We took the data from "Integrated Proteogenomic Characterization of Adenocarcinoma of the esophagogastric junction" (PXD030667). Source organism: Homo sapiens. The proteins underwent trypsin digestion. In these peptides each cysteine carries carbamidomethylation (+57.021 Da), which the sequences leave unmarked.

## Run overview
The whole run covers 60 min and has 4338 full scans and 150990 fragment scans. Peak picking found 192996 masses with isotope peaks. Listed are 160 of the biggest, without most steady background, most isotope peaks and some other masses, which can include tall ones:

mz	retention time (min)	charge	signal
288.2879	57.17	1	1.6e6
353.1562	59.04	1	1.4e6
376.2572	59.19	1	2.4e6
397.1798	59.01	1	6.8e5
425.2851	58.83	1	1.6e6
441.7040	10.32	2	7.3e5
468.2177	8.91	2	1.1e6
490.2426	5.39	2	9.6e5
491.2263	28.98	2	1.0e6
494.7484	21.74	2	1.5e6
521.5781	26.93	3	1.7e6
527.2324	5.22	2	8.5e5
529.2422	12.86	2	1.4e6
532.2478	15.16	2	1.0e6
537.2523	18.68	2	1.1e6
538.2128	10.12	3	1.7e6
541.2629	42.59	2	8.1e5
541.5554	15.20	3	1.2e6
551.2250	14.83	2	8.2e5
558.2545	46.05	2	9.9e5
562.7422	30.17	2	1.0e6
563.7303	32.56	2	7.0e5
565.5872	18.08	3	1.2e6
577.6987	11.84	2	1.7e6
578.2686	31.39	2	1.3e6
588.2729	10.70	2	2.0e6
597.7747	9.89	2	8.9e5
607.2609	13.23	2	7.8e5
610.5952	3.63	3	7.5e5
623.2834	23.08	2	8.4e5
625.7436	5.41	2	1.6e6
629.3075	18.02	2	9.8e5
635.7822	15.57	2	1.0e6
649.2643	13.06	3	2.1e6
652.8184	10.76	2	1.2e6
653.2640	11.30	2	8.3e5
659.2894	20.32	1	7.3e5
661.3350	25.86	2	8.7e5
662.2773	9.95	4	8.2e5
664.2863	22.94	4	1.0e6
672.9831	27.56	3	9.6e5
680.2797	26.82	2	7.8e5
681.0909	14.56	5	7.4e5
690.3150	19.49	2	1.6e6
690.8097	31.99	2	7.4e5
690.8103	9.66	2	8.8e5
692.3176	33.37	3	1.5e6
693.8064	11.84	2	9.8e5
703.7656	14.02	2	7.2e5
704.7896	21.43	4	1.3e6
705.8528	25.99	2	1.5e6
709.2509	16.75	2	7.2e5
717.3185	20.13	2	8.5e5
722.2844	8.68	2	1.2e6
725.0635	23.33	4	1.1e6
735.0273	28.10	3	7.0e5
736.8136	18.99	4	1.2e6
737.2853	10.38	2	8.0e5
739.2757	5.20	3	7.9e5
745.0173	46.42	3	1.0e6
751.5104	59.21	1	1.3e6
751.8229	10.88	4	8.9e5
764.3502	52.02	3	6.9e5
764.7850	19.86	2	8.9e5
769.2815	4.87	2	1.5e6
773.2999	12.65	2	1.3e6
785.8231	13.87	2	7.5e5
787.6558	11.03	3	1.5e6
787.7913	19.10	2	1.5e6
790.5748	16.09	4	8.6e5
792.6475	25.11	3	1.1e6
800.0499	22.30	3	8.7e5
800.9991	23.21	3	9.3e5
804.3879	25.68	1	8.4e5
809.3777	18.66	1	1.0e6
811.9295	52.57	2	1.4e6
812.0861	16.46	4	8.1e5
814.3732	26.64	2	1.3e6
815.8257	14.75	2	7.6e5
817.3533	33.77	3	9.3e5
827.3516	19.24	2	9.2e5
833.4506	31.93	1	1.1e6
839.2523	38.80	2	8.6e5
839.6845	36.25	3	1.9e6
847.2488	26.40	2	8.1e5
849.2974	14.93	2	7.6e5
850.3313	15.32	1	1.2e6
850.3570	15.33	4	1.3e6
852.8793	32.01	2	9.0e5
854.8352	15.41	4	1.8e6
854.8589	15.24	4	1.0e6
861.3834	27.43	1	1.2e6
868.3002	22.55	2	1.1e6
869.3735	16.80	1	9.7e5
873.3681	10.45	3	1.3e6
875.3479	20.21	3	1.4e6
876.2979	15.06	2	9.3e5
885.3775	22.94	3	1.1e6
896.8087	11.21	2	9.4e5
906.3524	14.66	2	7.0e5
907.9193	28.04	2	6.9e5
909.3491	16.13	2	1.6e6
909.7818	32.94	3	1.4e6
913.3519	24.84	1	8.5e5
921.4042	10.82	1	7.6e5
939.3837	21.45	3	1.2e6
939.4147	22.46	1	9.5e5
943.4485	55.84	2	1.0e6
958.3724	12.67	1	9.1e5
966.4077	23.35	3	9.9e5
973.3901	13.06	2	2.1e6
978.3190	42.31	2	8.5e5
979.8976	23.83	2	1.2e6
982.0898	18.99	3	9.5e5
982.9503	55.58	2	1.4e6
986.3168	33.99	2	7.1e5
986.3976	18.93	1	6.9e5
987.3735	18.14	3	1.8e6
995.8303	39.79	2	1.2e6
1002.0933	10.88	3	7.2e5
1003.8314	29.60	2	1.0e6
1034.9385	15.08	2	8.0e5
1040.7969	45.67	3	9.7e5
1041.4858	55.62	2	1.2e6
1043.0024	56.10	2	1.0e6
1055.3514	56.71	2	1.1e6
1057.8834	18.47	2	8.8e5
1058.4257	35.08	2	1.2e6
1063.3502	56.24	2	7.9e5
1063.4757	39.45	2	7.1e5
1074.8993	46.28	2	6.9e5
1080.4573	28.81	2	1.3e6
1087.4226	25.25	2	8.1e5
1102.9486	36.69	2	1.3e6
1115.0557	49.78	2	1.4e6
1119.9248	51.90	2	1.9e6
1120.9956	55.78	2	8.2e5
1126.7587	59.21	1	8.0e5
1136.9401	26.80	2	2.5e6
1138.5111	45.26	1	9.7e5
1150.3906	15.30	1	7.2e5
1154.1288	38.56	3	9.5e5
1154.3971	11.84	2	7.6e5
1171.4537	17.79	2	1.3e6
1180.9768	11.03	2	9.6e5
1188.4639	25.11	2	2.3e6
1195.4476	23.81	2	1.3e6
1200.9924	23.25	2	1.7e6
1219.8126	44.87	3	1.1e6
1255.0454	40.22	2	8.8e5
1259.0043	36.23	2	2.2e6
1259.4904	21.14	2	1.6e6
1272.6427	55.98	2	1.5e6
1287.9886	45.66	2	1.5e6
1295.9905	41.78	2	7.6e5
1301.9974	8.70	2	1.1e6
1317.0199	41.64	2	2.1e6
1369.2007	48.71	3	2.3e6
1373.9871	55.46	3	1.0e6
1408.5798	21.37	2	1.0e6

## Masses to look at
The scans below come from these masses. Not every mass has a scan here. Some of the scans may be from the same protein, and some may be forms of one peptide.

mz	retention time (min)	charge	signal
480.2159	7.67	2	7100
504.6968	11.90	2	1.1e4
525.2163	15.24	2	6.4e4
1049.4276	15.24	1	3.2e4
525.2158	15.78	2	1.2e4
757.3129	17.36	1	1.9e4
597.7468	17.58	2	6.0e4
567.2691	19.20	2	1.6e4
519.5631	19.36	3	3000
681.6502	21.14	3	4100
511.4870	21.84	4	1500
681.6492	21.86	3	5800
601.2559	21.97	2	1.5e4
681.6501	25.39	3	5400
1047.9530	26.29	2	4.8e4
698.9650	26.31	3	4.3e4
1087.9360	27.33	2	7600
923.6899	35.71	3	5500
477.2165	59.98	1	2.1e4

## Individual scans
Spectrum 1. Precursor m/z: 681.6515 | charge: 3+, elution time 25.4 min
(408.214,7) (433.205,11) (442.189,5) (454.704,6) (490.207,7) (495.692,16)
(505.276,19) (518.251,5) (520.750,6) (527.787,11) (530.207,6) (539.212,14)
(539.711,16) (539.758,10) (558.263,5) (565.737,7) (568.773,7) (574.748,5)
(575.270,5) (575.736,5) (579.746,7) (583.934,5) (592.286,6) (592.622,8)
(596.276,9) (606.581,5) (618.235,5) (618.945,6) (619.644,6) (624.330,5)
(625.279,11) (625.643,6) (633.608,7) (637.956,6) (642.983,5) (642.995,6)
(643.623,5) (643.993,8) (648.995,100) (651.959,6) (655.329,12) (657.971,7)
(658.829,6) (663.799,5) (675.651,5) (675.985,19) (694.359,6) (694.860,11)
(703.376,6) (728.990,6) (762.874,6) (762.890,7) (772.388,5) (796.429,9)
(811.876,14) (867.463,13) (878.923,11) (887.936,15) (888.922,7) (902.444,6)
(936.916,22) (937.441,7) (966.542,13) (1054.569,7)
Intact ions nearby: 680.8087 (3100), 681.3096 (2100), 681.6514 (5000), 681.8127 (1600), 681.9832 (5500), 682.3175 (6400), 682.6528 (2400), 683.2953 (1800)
Fragment assignments: y_5 505.276, y_7 +YK 796.429, y_8 +A 867.463, y_9 +V 966.542, y_12++ +GHS 624.330, y_15++ +HAS[Phospho] 811.876, y_17++ +SY 936.916, y_18+++ +V 657.971, b_5 558.263, b_9++ 495.692, b_10++ +S 539.212, y_13-H3PO4++ 658.829, y_14-H3PO4++ 694.359, y_15-H3PO4++ 762.890, y_17-H3PO4++ 887.936, b_10-H2O++ 530.207, b_11-H3PO4++ 539.758, b_11-H2O++ 579.746, b_12-H3PO4++ 575.270, precursor-H3PO4+++ 648.995, precursor-H2O+++ 675.651, precursor-NH3+++ 675.985, b_10++ 13C 539.711
Candidate: AVSYHAS[Phospho]GHSVAYKPGGFK (0.95)
From: Claudin-18 (CLDN18, P56856)

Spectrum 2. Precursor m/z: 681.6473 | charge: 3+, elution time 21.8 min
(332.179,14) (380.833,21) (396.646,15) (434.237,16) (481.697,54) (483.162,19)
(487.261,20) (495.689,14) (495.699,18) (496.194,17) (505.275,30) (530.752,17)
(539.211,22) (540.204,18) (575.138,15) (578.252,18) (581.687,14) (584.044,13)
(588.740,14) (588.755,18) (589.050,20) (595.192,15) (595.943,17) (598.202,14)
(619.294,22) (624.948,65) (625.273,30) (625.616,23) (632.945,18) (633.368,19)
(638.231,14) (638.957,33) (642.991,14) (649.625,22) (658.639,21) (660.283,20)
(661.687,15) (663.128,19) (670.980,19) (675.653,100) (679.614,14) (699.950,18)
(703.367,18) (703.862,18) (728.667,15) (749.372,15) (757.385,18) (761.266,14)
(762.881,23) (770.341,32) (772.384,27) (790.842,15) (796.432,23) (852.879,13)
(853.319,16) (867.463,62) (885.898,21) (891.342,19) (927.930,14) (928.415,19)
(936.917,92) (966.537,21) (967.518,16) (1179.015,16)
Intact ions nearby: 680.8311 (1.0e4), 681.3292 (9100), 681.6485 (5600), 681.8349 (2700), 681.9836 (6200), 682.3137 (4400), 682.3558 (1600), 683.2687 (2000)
Same precursor as scan 1, but 4 min earlier. A modification may sit on another residue here, which would move the fragments between the two sites. Recurring here: that scan's b_9++, b_10++, y_5, y_7, y_8, y_9 and y_17++.
Fragment assignments: y_5 505.275, y_6 +K 633.368, y_7 +Y 796.432, y_8 +A 867.463, y_8++ 434.237, y_9 +V 966.537, y_14++ 703.367, y_16+++ +Y[Phospho]H 595.943, y_17++ +S 936.917, y_17+++ 624.948, b_5 638.231, b_8 +ASG 853.319, b_9++ +H 495.699, b_10++ +S 539.211, b_11++ +V 588.740, y_15-H2O++ 762.881, y_17-H2O++ 927.930, y_17-NH3++ 928.415, b_4-H2O 483.162, precursor-H2O+++ 675.653
Candidate: AVSY[Phospho]HASGHSVAYKPGGFK (0.95)
From: Claudin-18 (CLDN18, P56856)

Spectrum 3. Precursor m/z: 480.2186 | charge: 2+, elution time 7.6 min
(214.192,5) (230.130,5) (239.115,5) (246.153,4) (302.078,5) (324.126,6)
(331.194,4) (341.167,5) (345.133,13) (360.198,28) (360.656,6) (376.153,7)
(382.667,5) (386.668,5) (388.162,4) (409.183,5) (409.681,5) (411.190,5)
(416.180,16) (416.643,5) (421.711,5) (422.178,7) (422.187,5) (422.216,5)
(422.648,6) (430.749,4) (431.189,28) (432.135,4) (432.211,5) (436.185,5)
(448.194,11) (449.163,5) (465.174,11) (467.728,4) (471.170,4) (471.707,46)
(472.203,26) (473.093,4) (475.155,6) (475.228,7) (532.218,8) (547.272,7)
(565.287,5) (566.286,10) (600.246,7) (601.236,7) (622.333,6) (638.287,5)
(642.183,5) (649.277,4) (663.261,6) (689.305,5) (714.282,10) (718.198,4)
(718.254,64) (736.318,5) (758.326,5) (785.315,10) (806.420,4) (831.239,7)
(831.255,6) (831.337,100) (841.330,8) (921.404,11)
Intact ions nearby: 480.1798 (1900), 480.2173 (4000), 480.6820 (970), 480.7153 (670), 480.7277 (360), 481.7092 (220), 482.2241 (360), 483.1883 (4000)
Fragment assignments: y_2 +AR 246.153, y_4 +GG 360.198, y_5 +D 475.228, y_6 +Y[Phospho] 718.254, y_7 +I 831.337, y_7++ 416.180, b_4 600.246, b_6 +GG 714.282, b_7 +A 785.315, a_2 214.192, precursor-NH3++ 471.707
Candidate: KIY[Phospho]DGGAR (0.99)
From: Claudin-18 (CLDN18, P56856)

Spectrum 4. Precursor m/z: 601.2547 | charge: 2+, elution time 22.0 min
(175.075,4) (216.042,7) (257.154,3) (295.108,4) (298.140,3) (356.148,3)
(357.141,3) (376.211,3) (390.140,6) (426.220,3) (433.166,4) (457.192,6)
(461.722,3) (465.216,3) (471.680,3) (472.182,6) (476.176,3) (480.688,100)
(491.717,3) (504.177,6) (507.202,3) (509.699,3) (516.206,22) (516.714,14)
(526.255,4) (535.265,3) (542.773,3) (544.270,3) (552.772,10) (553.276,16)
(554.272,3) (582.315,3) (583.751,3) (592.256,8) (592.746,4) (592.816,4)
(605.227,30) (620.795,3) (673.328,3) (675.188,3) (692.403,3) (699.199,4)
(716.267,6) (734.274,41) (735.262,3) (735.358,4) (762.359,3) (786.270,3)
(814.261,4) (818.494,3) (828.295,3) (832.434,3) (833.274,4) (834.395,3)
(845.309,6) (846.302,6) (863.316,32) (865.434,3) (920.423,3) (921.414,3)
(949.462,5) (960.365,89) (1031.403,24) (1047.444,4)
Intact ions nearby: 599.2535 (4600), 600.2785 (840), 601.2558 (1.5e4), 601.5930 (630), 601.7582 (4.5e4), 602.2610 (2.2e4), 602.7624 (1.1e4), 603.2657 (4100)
Fragment assignments: y_2 +Y[Phospho]K 390.140, y_3 +N 504.177, y_4 +T 605.227, y_5 +E 734.274, y_6 +E 863.316, y_7 +P 960.365, y_7++ 480.688, y_8 +A 1031.403, y_8++ 516.206, y_5-H2O 716.267, y_6-H2O 845.309, y_7-H2O++ 471.680, y_8-H2O++ 507.202, precursor-H2O++ 592.256, precursor-NH3++ 592.746, int(APE) 298.140, int(PEET) 457.192, int(PEETNY[Phospho]) 814.261, imm Y(ph) 216.042
Candidate: GLAPEETNY[Phospho]K (0.99)
From: Claudin-18 (CLDN18, P56856)

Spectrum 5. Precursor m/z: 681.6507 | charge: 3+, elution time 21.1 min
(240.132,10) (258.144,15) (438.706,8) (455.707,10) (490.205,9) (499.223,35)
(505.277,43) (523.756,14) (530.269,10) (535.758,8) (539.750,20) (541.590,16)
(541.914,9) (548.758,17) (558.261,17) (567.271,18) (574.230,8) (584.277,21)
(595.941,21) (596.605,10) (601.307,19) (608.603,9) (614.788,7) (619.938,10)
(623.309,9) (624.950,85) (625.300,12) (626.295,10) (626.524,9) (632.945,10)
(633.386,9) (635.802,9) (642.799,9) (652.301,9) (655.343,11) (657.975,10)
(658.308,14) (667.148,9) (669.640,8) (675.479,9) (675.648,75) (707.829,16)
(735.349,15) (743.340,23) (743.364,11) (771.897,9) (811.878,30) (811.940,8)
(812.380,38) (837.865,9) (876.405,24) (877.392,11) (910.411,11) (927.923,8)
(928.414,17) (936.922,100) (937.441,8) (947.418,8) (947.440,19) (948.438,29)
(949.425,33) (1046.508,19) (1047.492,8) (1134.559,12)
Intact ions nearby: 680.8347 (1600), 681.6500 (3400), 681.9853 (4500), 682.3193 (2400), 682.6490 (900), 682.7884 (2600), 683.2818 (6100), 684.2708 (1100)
The same precursor as scan 1, but 4 min earlier. A modification may sit on another residue here, which would move the fragments between the two sites. Shared peaks include that scan's b_5, y_5, y_15++, y_17++ and y_18+++.
Fragment assignments: y_5 505.277, y_7 +Y[Phospho]K 876.405, y_7++ 438.706, y_8 +A 947.440, y_9 +V 1046.508, y_9++ 523.756, y_10++ +S 567.271, y_11++ +H 635.802, y_13++ +SG 707.829, y_14++ +A 743.340, y_15++ +H 811.878, y_16+++ +Y 595.941, y_17++ +S 936.922, y_17+++ 624.950, y_18+++ +V 657.975, b_3 +AVS 258.144, b_5 +YH 558.261, b_9 910.411, b_9++ 455.707, b_10++ +S 499.223, b_11++ +V 548.758, b_12++ +A 584.277, y_17-H2O++ 927.923, y_17-NH3++ 928.414, b_3-H2O 240.132, b_11-H2O++ 539.750, b_16-H2O++ 837.865, a_5 530.269, precursor-H2O+++ 675.648, y_18+++ 13C 658.308, y_15++ 13C 812.380
Candidate: AVSYHASGHSVAY[Phospho]KPGGFK (0.99)
From: Claudin-18 (CLDN18, P56856)

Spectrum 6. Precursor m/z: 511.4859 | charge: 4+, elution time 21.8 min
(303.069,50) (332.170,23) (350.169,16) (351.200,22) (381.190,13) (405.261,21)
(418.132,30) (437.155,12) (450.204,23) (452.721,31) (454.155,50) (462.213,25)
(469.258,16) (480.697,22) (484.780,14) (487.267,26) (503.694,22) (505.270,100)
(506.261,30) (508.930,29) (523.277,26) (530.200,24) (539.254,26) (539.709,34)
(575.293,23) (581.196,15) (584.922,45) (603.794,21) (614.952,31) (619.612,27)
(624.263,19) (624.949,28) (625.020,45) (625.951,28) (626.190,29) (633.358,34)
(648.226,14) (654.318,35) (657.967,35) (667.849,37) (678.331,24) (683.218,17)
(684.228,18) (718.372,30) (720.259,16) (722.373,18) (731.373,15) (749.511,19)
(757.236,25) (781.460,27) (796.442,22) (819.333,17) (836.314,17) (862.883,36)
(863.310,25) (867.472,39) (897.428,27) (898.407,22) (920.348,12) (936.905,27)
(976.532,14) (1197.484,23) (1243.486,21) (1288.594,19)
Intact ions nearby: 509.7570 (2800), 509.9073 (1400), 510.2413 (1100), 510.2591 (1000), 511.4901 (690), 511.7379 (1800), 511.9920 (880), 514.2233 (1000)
Fragment assignments: y_3 +GFK 351.200, y_5 +PG 505.270, y_7 +YK 796.442, y_8 +A 867.472, y_13++ 667.849, y_17+++ 624.949, y_18+++ +V 657.967, b_12++ 624.263, b_10-H2O++ 530.200
Candidate: AVSY[Phospho]HASGHSVAYKPGGFK (0.50); AVS[Phospho]YHASGHSVAYKPGGFK (0.35)
From: Claudin-18 (CLDN18, P56856)

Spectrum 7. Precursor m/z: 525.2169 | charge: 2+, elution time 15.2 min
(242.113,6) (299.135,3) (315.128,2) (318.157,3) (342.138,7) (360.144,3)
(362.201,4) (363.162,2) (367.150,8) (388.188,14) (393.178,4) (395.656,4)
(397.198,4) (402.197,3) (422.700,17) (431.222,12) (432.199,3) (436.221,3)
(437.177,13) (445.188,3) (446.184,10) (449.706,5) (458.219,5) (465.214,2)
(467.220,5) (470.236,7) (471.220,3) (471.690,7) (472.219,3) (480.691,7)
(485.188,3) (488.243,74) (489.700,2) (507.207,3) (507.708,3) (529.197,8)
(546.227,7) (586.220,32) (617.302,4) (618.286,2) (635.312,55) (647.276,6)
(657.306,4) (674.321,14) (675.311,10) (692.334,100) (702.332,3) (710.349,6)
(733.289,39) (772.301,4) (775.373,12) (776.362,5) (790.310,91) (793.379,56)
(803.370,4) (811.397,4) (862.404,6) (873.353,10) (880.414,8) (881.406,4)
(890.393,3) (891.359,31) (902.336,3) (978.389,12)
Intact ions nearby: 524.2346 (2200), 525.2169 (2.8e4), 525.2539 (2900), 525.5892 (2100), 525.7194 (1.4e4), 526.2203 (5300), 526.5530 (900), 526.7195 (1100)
Fragment assignments: y_3 +NTK 362.201, y_4 +S[Phospho] 529.197, y_5 +G 586.220, y_6 +F 733.289, y_6++ 367.150, y_7 +G 790.310, y_7++ 395.656, y_8 +T 891.359, y_8++ 446.184, y_9 +S 978.389, y_9++ 489.700, y_4-H3PO4 431.222, y_5-H3PO4 488.243, y_6-H3PO4 635.312, y_6-H3PO4++ 318.157, y_7-H3PO4 692.334, y_7-H2O 772.301, y_8-H3PO4 793.379, y_8-H2O 873.353, y_8-H3PO4++ 397.198, y_8-H2O++ 437.177, y_9-H3PO4 880.414, y_9-H2O++ 480.691, b_3-H2O 242.113, b_4-H2O 299.135, int(TGFG) 363.162, int(STGF) 393.178
Candidate: ASTGFGS[Phospho]NTK (0.95)
From: Claudin-18 (CLDN18, P56856)

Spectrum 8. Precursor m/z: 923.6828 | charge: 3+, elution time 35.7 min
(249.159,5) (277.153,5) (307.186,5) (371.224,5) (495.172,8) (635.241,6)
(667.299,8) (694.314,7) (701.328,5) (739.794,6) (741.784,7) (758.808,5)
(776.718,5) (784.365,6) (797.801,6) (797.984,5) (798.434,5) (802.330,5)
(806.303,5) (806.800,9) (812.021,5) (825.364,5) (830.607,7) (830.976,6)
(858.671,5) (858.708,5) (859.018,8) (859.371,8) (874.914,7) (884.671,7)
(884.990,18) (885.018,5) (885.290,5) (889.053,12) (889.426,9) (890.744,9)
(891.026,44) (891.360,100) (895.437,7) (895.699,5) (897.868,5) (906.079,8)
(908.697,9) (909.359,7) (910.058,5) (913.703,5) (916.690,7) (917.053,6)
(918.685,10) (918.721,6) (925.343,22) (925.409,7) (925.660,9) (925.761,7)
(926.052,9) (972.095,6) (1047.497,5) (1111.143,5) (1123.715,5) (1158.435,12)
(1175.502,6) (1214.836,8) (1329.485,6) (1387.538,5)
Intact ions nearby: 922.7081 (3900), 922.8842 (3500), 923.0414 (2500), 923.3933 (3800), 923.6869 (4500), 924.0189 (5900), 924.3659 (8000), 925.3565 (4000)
Fragment assignments: -
Candidate: unassigned

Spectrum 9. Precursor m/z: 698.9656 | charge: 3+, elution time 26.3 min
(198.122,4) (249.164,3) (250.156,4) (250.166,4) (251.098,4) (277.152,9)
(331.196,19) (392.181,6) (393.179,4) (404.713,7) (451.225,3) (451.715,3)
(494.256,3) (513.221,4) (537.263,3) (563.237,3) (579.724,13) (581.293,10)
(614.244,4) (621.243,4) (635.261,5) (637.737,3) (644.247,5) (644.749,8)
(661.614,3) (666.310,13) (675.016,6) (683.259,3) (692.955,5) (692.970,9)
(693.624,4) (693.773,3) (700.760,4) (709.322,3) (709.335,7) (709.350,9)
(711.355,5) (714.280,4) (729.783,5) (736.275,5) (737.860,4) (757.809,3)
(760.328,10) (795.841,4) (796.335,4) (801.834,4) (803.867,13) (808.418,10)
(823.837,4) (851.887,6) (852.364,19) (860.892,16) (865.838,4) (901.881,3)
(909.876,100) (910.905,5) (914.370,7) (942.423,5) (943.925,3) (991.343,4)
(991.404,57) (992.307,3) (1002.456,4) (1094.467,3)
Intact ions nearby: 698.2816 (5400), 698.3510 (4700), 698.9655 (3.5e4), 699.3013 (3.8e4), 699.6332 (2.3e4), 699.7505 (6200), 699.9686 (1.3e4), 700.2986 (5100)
Fragment assignments: y_3 +PSK 331.196, y_4 +Y 494.256, y_5 +S 581.293, y_6 +Q 709.350, y_7 +V 808.418, y_7++ 404.713, y_15++ 852.364, y_16++ +D 909.876, y_17++ +Y 991.404, b_2 +IY 277.152, b_3 +D 392.181, b_8 914.370, b_10++ +ED 579.724, b_11++ +E 644.247, b_12++ +V 693.773, b_13++ +Q 757.809, y_16-H3PO4++ 860.892, y_17-H3PO4++ 942.423, a_2 249.164, precursor-H3PO4+++ 666.310, precursor-H2O+++ 692.970
Candidate: IYDGGART[Phospho]EDEVQSYPSK (0.99)
From: Claudin-18 (CLDN18, P56856)

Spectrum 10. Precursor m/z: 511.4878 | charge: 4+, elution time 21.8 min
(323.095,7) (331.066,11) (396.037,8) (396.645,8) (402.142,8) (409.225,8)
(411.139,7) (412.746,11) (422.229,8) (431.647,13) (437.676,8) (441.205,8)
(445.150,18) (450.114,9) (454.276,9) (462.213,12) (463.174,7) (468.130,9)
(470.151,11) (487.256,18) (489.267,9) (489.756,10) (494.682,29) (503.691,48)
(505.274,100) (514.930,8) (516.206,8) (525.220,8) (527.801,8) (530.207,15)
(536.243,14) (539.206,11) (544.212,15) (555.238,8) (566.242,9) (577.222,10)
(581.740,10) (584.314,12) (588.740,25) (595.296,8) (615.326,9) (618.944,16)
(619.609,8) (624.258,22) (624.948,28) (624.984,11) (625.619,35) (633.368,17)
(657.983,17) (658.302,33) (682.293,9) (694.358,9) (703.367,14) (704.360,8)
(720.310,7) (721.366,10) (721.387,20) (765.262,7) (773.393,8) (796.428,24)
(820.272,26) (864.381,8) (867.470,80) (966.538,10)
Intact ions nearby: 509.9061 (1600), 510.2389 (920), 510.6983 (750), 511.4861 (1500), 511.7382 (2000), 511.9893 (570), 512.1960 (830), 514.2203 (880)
Fragment assignments: y_5 505.274, y_6 +K 633.368, y_7 +Y 796.428, y_8 +A 867.470, y_9 +V 966.538, y_14++ 703.367, y_15+++ +H 514.930, y_17+++ +SY[Phospho] 624.948, y_18+++ +V 657.983, b_10++ 539.206, b_11++ +V 588.740, b_12++ +A 624.258, y_12-H2O++ 615.326, y_14-H2O++ 694.358, b_10-H2O++ 530.207
Candidate: AVSY[Phospho]HASGHSVAYKPGGFK (0.35); AVS[Phospho]YHASGHSVAYKPGGFK (0.25); AVSYHAS[Phospho]GHSVAYKPGGFK (0.20); AVSYHASGHS[Phospho]VAYKPGGFK (0.20)
From: Claudin-18 (CLDN18, P56856)

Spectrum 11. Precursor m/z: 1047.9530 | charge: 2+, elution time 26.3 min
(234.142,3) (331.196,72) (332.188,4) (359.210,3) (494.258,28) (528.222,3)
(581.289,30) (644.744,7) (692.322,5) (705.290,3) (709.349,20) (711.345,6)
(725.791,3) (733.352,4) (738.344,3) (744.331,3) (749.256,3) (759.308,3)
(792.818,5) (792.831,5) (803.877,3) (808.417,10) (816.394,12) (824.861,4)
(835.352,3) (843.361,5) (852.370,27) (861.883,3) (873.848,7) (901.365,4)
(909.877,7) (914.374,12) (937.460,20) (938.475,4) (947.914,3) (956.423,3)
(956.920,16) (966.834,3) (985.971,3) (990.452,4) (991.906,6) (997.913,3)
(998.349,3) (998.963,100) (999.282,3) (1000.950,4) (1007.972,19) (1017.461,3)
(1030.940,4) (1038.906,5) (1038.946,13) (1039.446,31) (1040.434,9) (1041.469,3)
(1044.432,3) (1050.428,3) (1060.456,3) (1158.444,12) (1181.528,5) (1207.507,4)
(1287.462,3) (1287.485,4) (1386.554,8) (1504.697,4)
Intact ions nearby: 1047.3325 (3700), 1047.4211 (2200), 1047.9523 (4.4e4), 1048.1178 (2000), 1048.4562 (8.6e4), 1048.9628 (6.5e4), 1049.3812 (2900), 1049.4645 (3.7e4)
Same neutral mass as scan 9, at another charge and at about the same time. The peaks in common include that scan's b_8, y_3, y_4, y_5, y_6, y_7, y_15++ and y_16++.
Fragment assignments: y_2 +SK 234.142, y_3 +P 331.196, y_4 +Y 494.258, y_5 +S 581.289, y_6 +Q 709.349, y_7 +V 808.417, y_8 +E 937.460, y_10 +ED 1181.528, y_15++ 852.370, y_16++ +D 909.877, b_7 733.352, b_8 +T[Phospho] 914.374, b_10 +ED 1158.444, b_11 +E 1287.485, b_12 +V 1386.554, y_6-NH3 692.322, y_15-H2O++ 843.361, y_16-NH3++ 901.365, b_8-H3PO4 816.394, b_10-H3PO4 1060.456, b_14-NH3++ 792.818, b_15-H2O++ 873.848, precursor-H3PO4++ 998.963, precursor-H2O++ 1038.946, precursor-NH3++ 1039.446
Candidate: IYDGGART[Phospho]EDEVQSYPSK (0.98)
From: Claudin-18 (CLDN18, P56856)

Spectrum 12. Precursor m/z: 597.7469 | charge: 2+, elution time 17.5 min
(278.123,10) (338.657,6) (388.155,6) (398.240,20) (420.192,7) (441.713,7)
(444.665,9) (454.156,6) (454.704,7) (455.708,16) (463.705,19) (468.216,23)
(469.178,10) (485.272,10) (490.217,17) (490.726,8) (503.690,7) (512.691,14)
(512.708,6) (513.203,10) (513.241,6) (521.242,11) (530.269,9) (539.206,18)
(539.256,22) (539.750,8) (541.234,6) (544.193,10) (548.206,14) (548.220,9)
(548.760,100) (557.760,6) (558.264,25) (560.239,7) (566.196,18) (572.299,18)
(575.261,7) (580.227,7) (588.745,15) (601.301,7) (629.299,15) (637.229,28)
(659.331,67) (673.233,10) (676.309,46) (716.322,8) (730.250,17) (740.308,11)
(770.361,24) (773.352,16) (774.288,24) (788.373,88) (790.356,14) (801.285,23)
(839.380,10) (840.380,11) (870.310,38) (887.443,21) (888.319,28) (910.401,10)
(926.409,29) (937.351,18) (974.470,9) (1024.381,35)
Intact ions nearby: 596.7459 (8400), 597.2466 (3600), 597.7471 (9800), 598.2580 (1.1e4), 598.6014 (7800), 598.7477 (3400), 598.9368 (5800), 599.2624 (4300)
Compared with scan 5, this peptide measures about 848.45 Da lighter. Shared peaks include that scan's b_5, b_9 and b_9++. Shifted by that mass, divided by the ion's charge: scan 5's y_17++ to 512.691 (y_9++ here).
Fragment assignments: y_5 566.196, y_6 +A 637.229, y_7 +H 774.288, y_8 +Y 937.351, y_8++ 469.178, y_9 +S 1024.381, y_9++ 512.691, b_5 558.264, b_6 +A 629.299, b_8 +SG 773.352, b_9 +H 910.401, b_9++ 455.708, b_10++ +S[Phospho] 539.206, y_5-H3PO4 468.216, y_6-H3PO4 539.256, y_7-H3PO4 676.309, y_7-H3PO4++ 338.657, y_8-H3PO4 839.380, y_8-H3PO4++ 420.192, y_9-H3PO4 926.409, y_9-H3PO4++ 463.705, y_9-H2O++ 503.690, y_10-H3PO4++ 513.241, b_10-H3PO4++ 490.217, a_5 530.269, a_6 601.301, precursor-H3PO4++ 548.760, precursor-H2O++ 588.745, y_8-H3PO4 13C 840.380
Candidate: AVSYHASGHS[Phospho]V (0.99)
From: Claudin-18 (CLDN18, P56856)

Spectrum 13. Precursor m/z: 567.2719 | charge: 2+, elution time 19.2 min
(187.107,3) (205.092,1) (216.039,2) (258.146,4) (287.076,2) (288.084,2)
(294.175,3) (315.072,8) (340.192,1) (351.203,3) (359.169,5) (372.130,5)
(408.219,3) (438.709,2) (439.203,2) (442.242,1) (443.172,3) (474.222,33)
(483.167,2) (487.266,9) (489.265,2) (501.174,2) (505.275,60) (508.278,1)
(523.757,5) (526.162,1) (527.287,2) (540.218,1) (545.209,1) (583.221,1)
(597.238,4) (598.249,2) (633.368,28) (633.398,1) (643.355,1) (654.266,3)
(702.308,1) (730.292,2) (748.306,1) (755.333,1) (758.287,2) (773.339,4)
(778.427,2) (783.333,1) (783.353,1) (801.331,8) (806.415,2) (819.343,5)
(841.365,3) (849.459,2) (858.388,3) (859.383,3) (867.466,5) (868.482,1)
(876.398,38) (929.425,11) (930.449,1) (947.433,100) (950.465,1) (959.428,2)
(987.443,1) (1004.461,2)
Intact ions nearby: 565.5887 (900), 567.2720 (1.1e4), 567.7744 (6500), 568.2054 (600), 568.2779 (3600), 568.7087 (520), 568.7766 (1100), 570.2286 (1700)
Relative to scan 5, the neutral mass is about 909.40 Da lighter. The peaks in common include that scan's y_5, y_7, y_7++, y_8 and y_9++.
Fragment assignments: y_3 +GFK 351.203, y_4 +G 408.219, y_5 +P 505.275, y_6 +K 633.368, y_7 +Y[Phospho] 876.398, y_7++ 438.709, y_8 +A 947.433, y_8++ 474.222, y_9++ +V 523.757, b_2 +SV 187.107, b_3 +A 258.146, b_4 +Y[Phospho] 501.174, b_7 +KPG 783.353, b_9 +GF 987.443, y_7-NH3 859.383, b_4-H2O 483.167, int(AY[Phospho]-CO) 287.076, int(AY[Phospho]) 315.072, int(PGGF) 359.169, int(Y[Phospho]K) 372.130, int(AY[Phospho]KP) 540.218
Candidate: SVAY[Phospho]KPGGFK (0.99)
From: Claudin-18 (CLDN18, P56856)

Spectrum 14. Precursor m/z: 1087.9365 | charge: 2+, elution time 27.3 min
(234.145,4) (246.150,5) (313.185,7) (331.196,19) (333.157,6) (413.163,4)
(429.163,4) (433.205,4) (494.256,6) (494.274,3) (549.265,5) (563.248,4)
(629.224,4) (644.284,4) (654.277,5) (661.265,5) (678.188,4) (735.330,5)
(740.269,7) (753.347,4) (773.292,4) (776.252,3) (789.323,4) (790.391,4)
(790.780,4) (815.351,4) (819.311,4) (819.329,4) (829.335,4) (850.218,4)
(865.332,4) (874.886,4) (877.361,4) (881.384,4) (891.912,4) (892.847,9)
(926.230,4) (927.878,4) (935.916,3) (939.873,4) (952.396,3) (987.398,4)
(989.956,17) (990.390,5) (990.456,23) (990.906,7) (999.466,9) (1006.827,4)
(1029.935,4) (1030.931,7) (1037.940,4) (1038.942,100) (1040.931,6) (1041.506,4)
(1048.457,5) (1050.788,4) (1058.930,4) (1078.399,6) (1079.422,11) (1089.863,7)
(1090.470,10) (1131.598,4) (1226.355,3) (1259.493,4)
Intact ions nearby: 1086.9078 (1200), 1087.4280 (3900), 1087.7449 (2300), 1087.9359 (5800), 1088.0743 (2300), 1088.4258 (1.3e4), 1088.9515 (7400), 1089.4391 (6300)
Fragment assignments: y_2 +SK 234.145, y_3 +P 331.196, y_4 +Y 494.256, y_5 +S[Phospho] 661.265, y_6 +Q 789.323, y_3-H2O 313.185, y_14-NH3++ 815.351, precursor-H3PO4++ 1038.942, precursor-NH3++ 1079.422
Candidate: IY[Phospho]DGGARTEDEVQS[Phospho]YPSK (0.50); IYDGGART[Phospho]EDEVQS[Phospho]YPSK (0.35)
From: Claudin-18 (CLDN18, P56856)

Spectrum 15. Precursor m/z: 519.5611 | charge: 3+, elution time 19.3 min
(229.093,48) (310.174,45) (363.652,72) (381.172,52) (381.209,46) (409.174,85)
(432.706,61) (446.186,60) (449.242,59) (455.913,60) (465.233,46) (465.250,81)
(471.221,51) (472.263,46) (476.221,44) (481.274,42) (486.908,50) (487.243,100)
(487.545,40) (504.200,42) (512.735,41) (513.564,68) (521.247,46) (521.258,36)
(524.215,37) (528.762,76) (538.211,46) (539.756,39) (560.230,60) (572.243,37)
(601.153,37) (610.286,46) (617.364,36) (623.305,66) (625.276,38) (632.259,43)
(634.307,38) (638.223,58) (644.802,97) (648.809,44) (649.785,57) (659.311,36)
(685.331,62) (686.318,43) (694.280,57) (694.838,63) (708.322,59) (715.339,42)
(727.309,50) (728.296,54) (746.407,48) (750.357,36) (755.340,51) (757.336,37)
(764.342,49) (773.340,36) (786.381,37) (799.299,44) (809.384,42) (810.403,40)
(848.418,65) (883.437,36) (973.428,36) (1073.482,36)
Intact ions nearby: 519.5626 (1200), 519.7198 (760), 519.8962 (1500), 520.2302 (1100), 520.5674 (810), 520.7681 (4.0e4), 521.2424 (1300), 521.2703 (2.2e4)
Against scan 2, this peptide measures about 486.26 Da lighter. The peaks in common include scan 2's b_5. Shifted by that mass: scan 2's y_7 to 310.174 (y_2 here), y_8 to 381.209 (y_3 here).
Fragment assignments: y_2 +YK 310.174, y_3 +A 381.209, y_8 848.418, y_10++ +HA 528.762, y_11++ +Y 610.286, b_5 638.223, y_12-H3PO4++ 644.802, b_8-H3PO4 755.340, b_11-H3PO4++ 539.756, precursor-H3PO4+++ 486.908, precursor-H2O+++ 513.564
Candidate: AVS[Phospho]YHASGHSVAYK (0.95)
From: Claudin-18 (CLDN18, P56856)

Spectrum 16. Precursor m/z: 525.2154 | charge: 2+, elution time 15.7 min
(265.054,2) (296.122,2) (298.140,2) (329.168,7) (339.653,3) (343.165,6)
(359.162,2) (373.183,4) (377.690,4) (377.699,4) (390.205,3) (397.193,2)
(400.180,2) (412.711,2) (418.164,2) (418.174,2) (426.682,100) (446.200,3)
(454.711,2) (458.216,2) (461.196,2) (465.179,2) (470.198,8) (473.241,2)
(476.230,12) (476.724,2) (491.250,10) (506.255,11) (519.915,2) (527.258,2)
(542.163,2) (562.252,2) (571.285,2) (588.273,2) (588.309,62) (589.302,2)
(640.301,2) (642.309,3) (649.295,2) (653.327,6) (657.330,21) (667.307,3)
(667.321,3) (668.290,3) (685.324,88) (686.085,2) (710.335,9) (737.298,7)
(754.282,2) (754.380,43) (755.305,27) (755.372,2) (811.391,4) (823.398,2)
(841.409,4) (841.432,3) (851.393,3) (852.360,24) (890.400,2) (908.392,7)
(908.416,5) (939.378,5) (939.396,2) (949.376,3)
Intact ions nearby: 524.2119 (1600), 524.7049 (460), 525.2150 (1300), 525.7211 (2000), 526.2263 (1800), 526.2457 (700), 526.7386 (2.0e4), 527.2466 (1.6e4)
Fragment assignments: y_5 506.255, y_6 +F 653.327, y_7 +G 710.335, y_8 +T 811.391, y_8-H2O++ 397.193, b_5-H3PO4 446.200, precursor-H3PO4++ 476.230
Candidate: AS[Phospho]TGFGSNTK (0.85)
From: Claudin-18 (CLDN18, P56856)

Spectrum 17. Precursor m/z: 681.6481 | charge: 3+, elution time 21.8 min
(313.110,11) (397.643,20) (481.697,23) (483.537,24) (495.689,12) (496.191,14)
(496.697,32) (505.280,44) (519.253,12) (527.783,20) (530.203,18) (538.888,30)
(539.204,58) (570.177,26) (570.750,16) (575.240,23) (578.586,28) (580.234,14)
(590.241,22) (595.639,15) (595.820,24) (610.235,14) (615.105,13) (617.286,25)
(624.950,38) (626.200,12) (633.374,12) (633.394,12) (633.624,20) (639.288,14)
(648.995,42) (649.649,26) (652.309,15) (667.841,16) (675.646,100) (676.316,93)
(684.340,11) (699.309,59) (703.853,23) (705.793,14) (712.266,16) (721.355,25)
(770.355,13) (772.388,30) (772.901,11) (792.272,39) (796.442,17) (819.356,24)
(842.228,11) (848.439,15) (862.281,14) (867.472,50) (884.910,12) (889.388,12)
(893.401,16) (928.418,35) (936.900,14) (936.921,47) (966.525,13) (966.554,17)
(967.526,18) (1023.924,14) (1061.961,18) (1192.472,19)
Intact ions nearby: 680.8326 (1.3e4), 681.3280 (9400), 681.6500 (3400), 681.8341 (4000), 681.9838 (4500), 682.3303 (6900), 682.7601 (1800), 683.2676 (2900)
The same precursor as scan 2 and at about the same time. The peaks in common include scan 2's b_10++, y_5, y_6, y_7, y_8, y_9, y_17++ and y_17+++.
Fragment assignments: y_5 505.280, y_6 +K 633.374, y_7 +Y 796.442, y_8 +A 867.472, y_9 +V 966.554, y_11++ +HS 595.820, y_13++ +SG 667.841, y_16++ +Y[Phospho]HA 893.401, y_17++ +S 936.921, y_17+++ 624.950, b_9++ 495.689, b_10++ +S 539.204, b_13++ +VAY 705.793, y_16-NH3++ 884.910, y_17-NH3++ 928.418, b_10-H2O++ 530.203, precursor-H3PO4+++ 648.995, precursor-H2O+++ 675.646, b_9++ 13C 496.191
Candidate: AVSY[Phospho]HASGHSVAYKPGGFK (0.90); AVS[Phospho]YHASGHSVAYKPGGFK (0.05)
From: Claudin-18 (CLDN18, P56856)

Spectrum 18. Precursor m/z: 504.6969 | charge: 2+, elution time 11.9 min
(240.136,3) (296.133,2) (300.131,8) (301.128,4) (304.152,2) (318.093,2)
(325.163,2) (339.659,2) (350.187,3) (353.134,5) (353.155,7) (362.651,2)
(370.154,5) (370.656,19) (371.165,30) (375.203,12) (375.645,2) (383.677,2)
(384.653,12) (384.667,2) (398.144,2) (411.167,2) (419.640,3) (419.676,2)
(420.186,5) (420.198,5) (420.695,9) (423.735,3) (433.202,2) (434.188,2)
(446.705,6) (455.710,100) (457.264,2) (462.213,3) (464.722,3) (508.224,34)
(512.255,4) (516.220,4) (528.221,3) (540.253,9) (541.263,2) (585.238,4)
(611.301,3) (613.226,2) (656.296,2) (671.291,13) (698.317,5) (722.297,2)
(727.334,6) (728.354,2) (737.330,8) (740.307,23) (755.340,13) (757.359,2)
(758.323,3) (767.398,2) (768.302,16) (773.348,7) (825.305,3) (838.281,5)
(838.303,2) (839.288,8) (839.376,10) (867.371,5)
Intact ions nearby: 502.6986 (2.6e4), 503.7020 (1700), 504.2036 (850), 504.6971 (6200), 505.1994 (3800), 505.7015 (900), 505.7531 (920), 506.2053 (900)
Fragment assignments: y_3 +SGH 300.131, y_4 +A 371.165, y_5 +H 508.224, y_6 +Y 671.291, y_7 +S[Phospho] 838.281, y_7++ 419.640, y_4-H2O 353.155, y_7-H3PO4 740.307, y_7-H3PO4++ 370.656, y_8-H3PO4 839.376, y_8-H3PO4++ 420.198, b_3-H3PO4 240.136, b_5-H3PO4 540.253, b_6-H3PO4 611.301, b_7-H3PO4 698.317, b_8-H3PO4 755.340, precursor-H3PO4++ 455.710, int(HAS) 296.133, int(YH) 301.128
Candidate: AVS[Phospho]YHASGH (0.99)
From: Claudin-18 (CLDN18, P56856)

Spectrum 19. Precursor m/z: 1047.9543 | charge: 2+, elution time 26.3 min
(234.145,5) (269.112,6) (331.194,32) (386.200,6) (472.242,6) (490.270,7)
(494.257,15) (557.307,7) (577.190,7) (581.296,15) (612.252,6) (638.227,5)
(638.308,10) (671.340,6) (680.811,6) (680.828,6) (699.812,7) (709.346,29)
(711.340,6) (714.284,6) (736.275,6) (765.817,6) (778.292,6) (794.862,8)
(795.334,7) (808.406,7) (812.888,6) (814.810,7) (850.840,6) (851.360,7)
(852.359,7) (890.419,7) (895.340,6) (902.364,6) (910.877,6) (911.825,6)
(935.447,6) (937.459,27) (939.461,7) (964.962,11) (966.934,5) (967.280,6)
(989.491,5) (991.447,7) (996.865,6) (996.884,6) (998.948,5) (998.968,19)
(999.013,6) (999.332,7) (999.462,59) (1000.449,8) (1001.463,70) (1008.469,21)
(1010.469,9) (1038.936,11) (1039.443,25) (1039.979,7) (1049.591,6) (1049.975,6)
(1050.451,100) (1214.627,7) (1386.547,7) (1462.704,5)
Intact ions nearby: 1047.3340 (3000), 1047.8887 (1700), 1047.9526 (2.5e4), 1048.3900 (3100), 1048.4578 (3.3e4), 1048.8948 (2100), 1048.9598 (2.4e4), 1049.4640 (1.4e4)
The same precursor as scan 11 and at about the same time. The peaks in common include scan 11's y_2, y_3, y_4, y_5, y_6, y_7, y_8 and y_15++.
Fragment assignments: y_2 +SK 234.145, y_3 +P 331.194, y_4 +Y 494.257, y_5 +S 581.296, y_6 +Q 709.346, y_7 +V 808.406, y_8 +E 937.459, y_13++ 795.334, y_15++ +GG 852.359, b_12 1386.547, precursor-H3PO4++ 998.968, precursor-H2O++ 1038.936, precursor-NH3++ 1039.443
Candidate: IYDGGART[Phospho]EDEVQSYPSK (0.95)
From: Claudin-18 (CLDN18, P56856)

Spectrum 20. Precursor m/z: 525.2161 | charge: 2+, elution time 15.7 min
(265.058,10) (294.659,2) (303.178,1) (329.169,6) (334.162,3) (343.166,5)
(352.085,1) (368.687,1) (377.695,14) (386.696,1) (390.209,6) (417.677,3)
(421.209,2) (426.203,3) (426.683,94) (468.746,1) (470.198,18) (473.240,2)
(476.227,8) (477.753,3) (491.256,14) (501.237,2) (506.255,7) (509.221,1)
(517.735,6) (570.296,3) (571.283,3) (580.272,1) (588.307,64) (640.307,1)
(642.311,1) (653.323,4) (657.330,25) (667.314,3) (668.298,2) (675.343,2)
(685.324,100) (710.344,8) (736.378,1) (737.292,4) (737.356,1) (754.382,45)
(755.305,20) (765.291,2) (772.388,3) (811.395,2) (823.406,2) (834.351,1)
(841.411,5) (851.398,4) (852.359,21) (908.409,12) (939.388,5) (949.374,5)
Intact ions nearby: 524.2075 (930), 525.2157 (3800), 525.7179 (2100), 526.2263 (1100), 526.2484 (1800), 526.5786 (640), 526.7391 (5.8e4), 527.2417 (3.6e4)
The same precursor as scan 16 and at about the same time. Shared peaks include scan 16's y_5, y_6, y_7 and y_8.
Fragment assignments: y_5 506.255, y_6 +F 653.323, y_7 +G 710.344, y_8 +T 811.395, precursor-H3PO4++ 476.227
Candidate: AS[Phospho]TGFGSNTK (0.90)
From: Claudin-18 (CLDN18, P56856)

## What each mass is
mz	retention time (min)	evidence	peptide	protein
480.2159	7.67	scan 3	KIY[Phospho]DGGAR	CLDN18
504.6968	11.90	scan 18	AVS[Phospho]YHASGH	CLDN18
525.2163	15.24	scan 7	ASTGFGS[Phospho]NTK	CLDN18
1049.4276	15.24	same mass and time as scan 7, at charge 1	ASTGFGS[Phospho]NTK	CLDN18
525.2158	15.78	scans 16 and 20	AS[Phospho]TGFGSNTK	CLDN18
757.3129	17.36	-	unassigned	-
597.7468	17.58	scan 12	AVSYHASGHS[Phospho]V	CLDN18
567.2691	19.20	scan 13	SVAY[Phospho]KPGGFK	CLDN18
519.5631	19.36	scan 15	AVS[Phospho]YHASGHSVAYK	CLDN18
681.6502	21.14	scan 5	AVSYHASGHSVAY[Phospho]KPGGFK	CLDN18
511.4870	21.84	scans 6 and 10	AVSY[Phospho]HASGHSVAYKPGGFK (site uncertain)	CLDN18
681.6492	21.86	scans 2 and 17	AVSY[Phospho]HASGHSVAYKPGGFK	CLDN18
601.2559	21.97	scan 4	GLAPEETNY[Phospho]K	CLDN18
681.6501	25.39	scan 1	AVSYHAS[Phospho]GHSVAYKPGGFK	CLDN18
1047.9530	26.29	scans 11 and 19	IYDGGART[Phospho]EDEVQSYPSK	CLDN18
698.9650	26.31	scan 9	IYDGGART[Phospho]EDEVQSYPSK	CLDN18
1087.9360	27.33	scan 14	IY[Phospho]DGGARTEDEVQS[Phospho]YPSK (site uncertain)	CLDN18
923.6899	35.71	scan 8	unassigned	-
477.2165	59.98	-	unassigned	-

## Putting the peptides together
- Scans 1, 2, 3, 4, 5, 6, 7, 9, 10, 11, 12, 13, 14, 15, 16, 17, 18, 19 and 20: 9 peptides of Claudin-18 (CLDN18, P56856). These scans cover residues 198-236 and 239-257 of its 261 residues.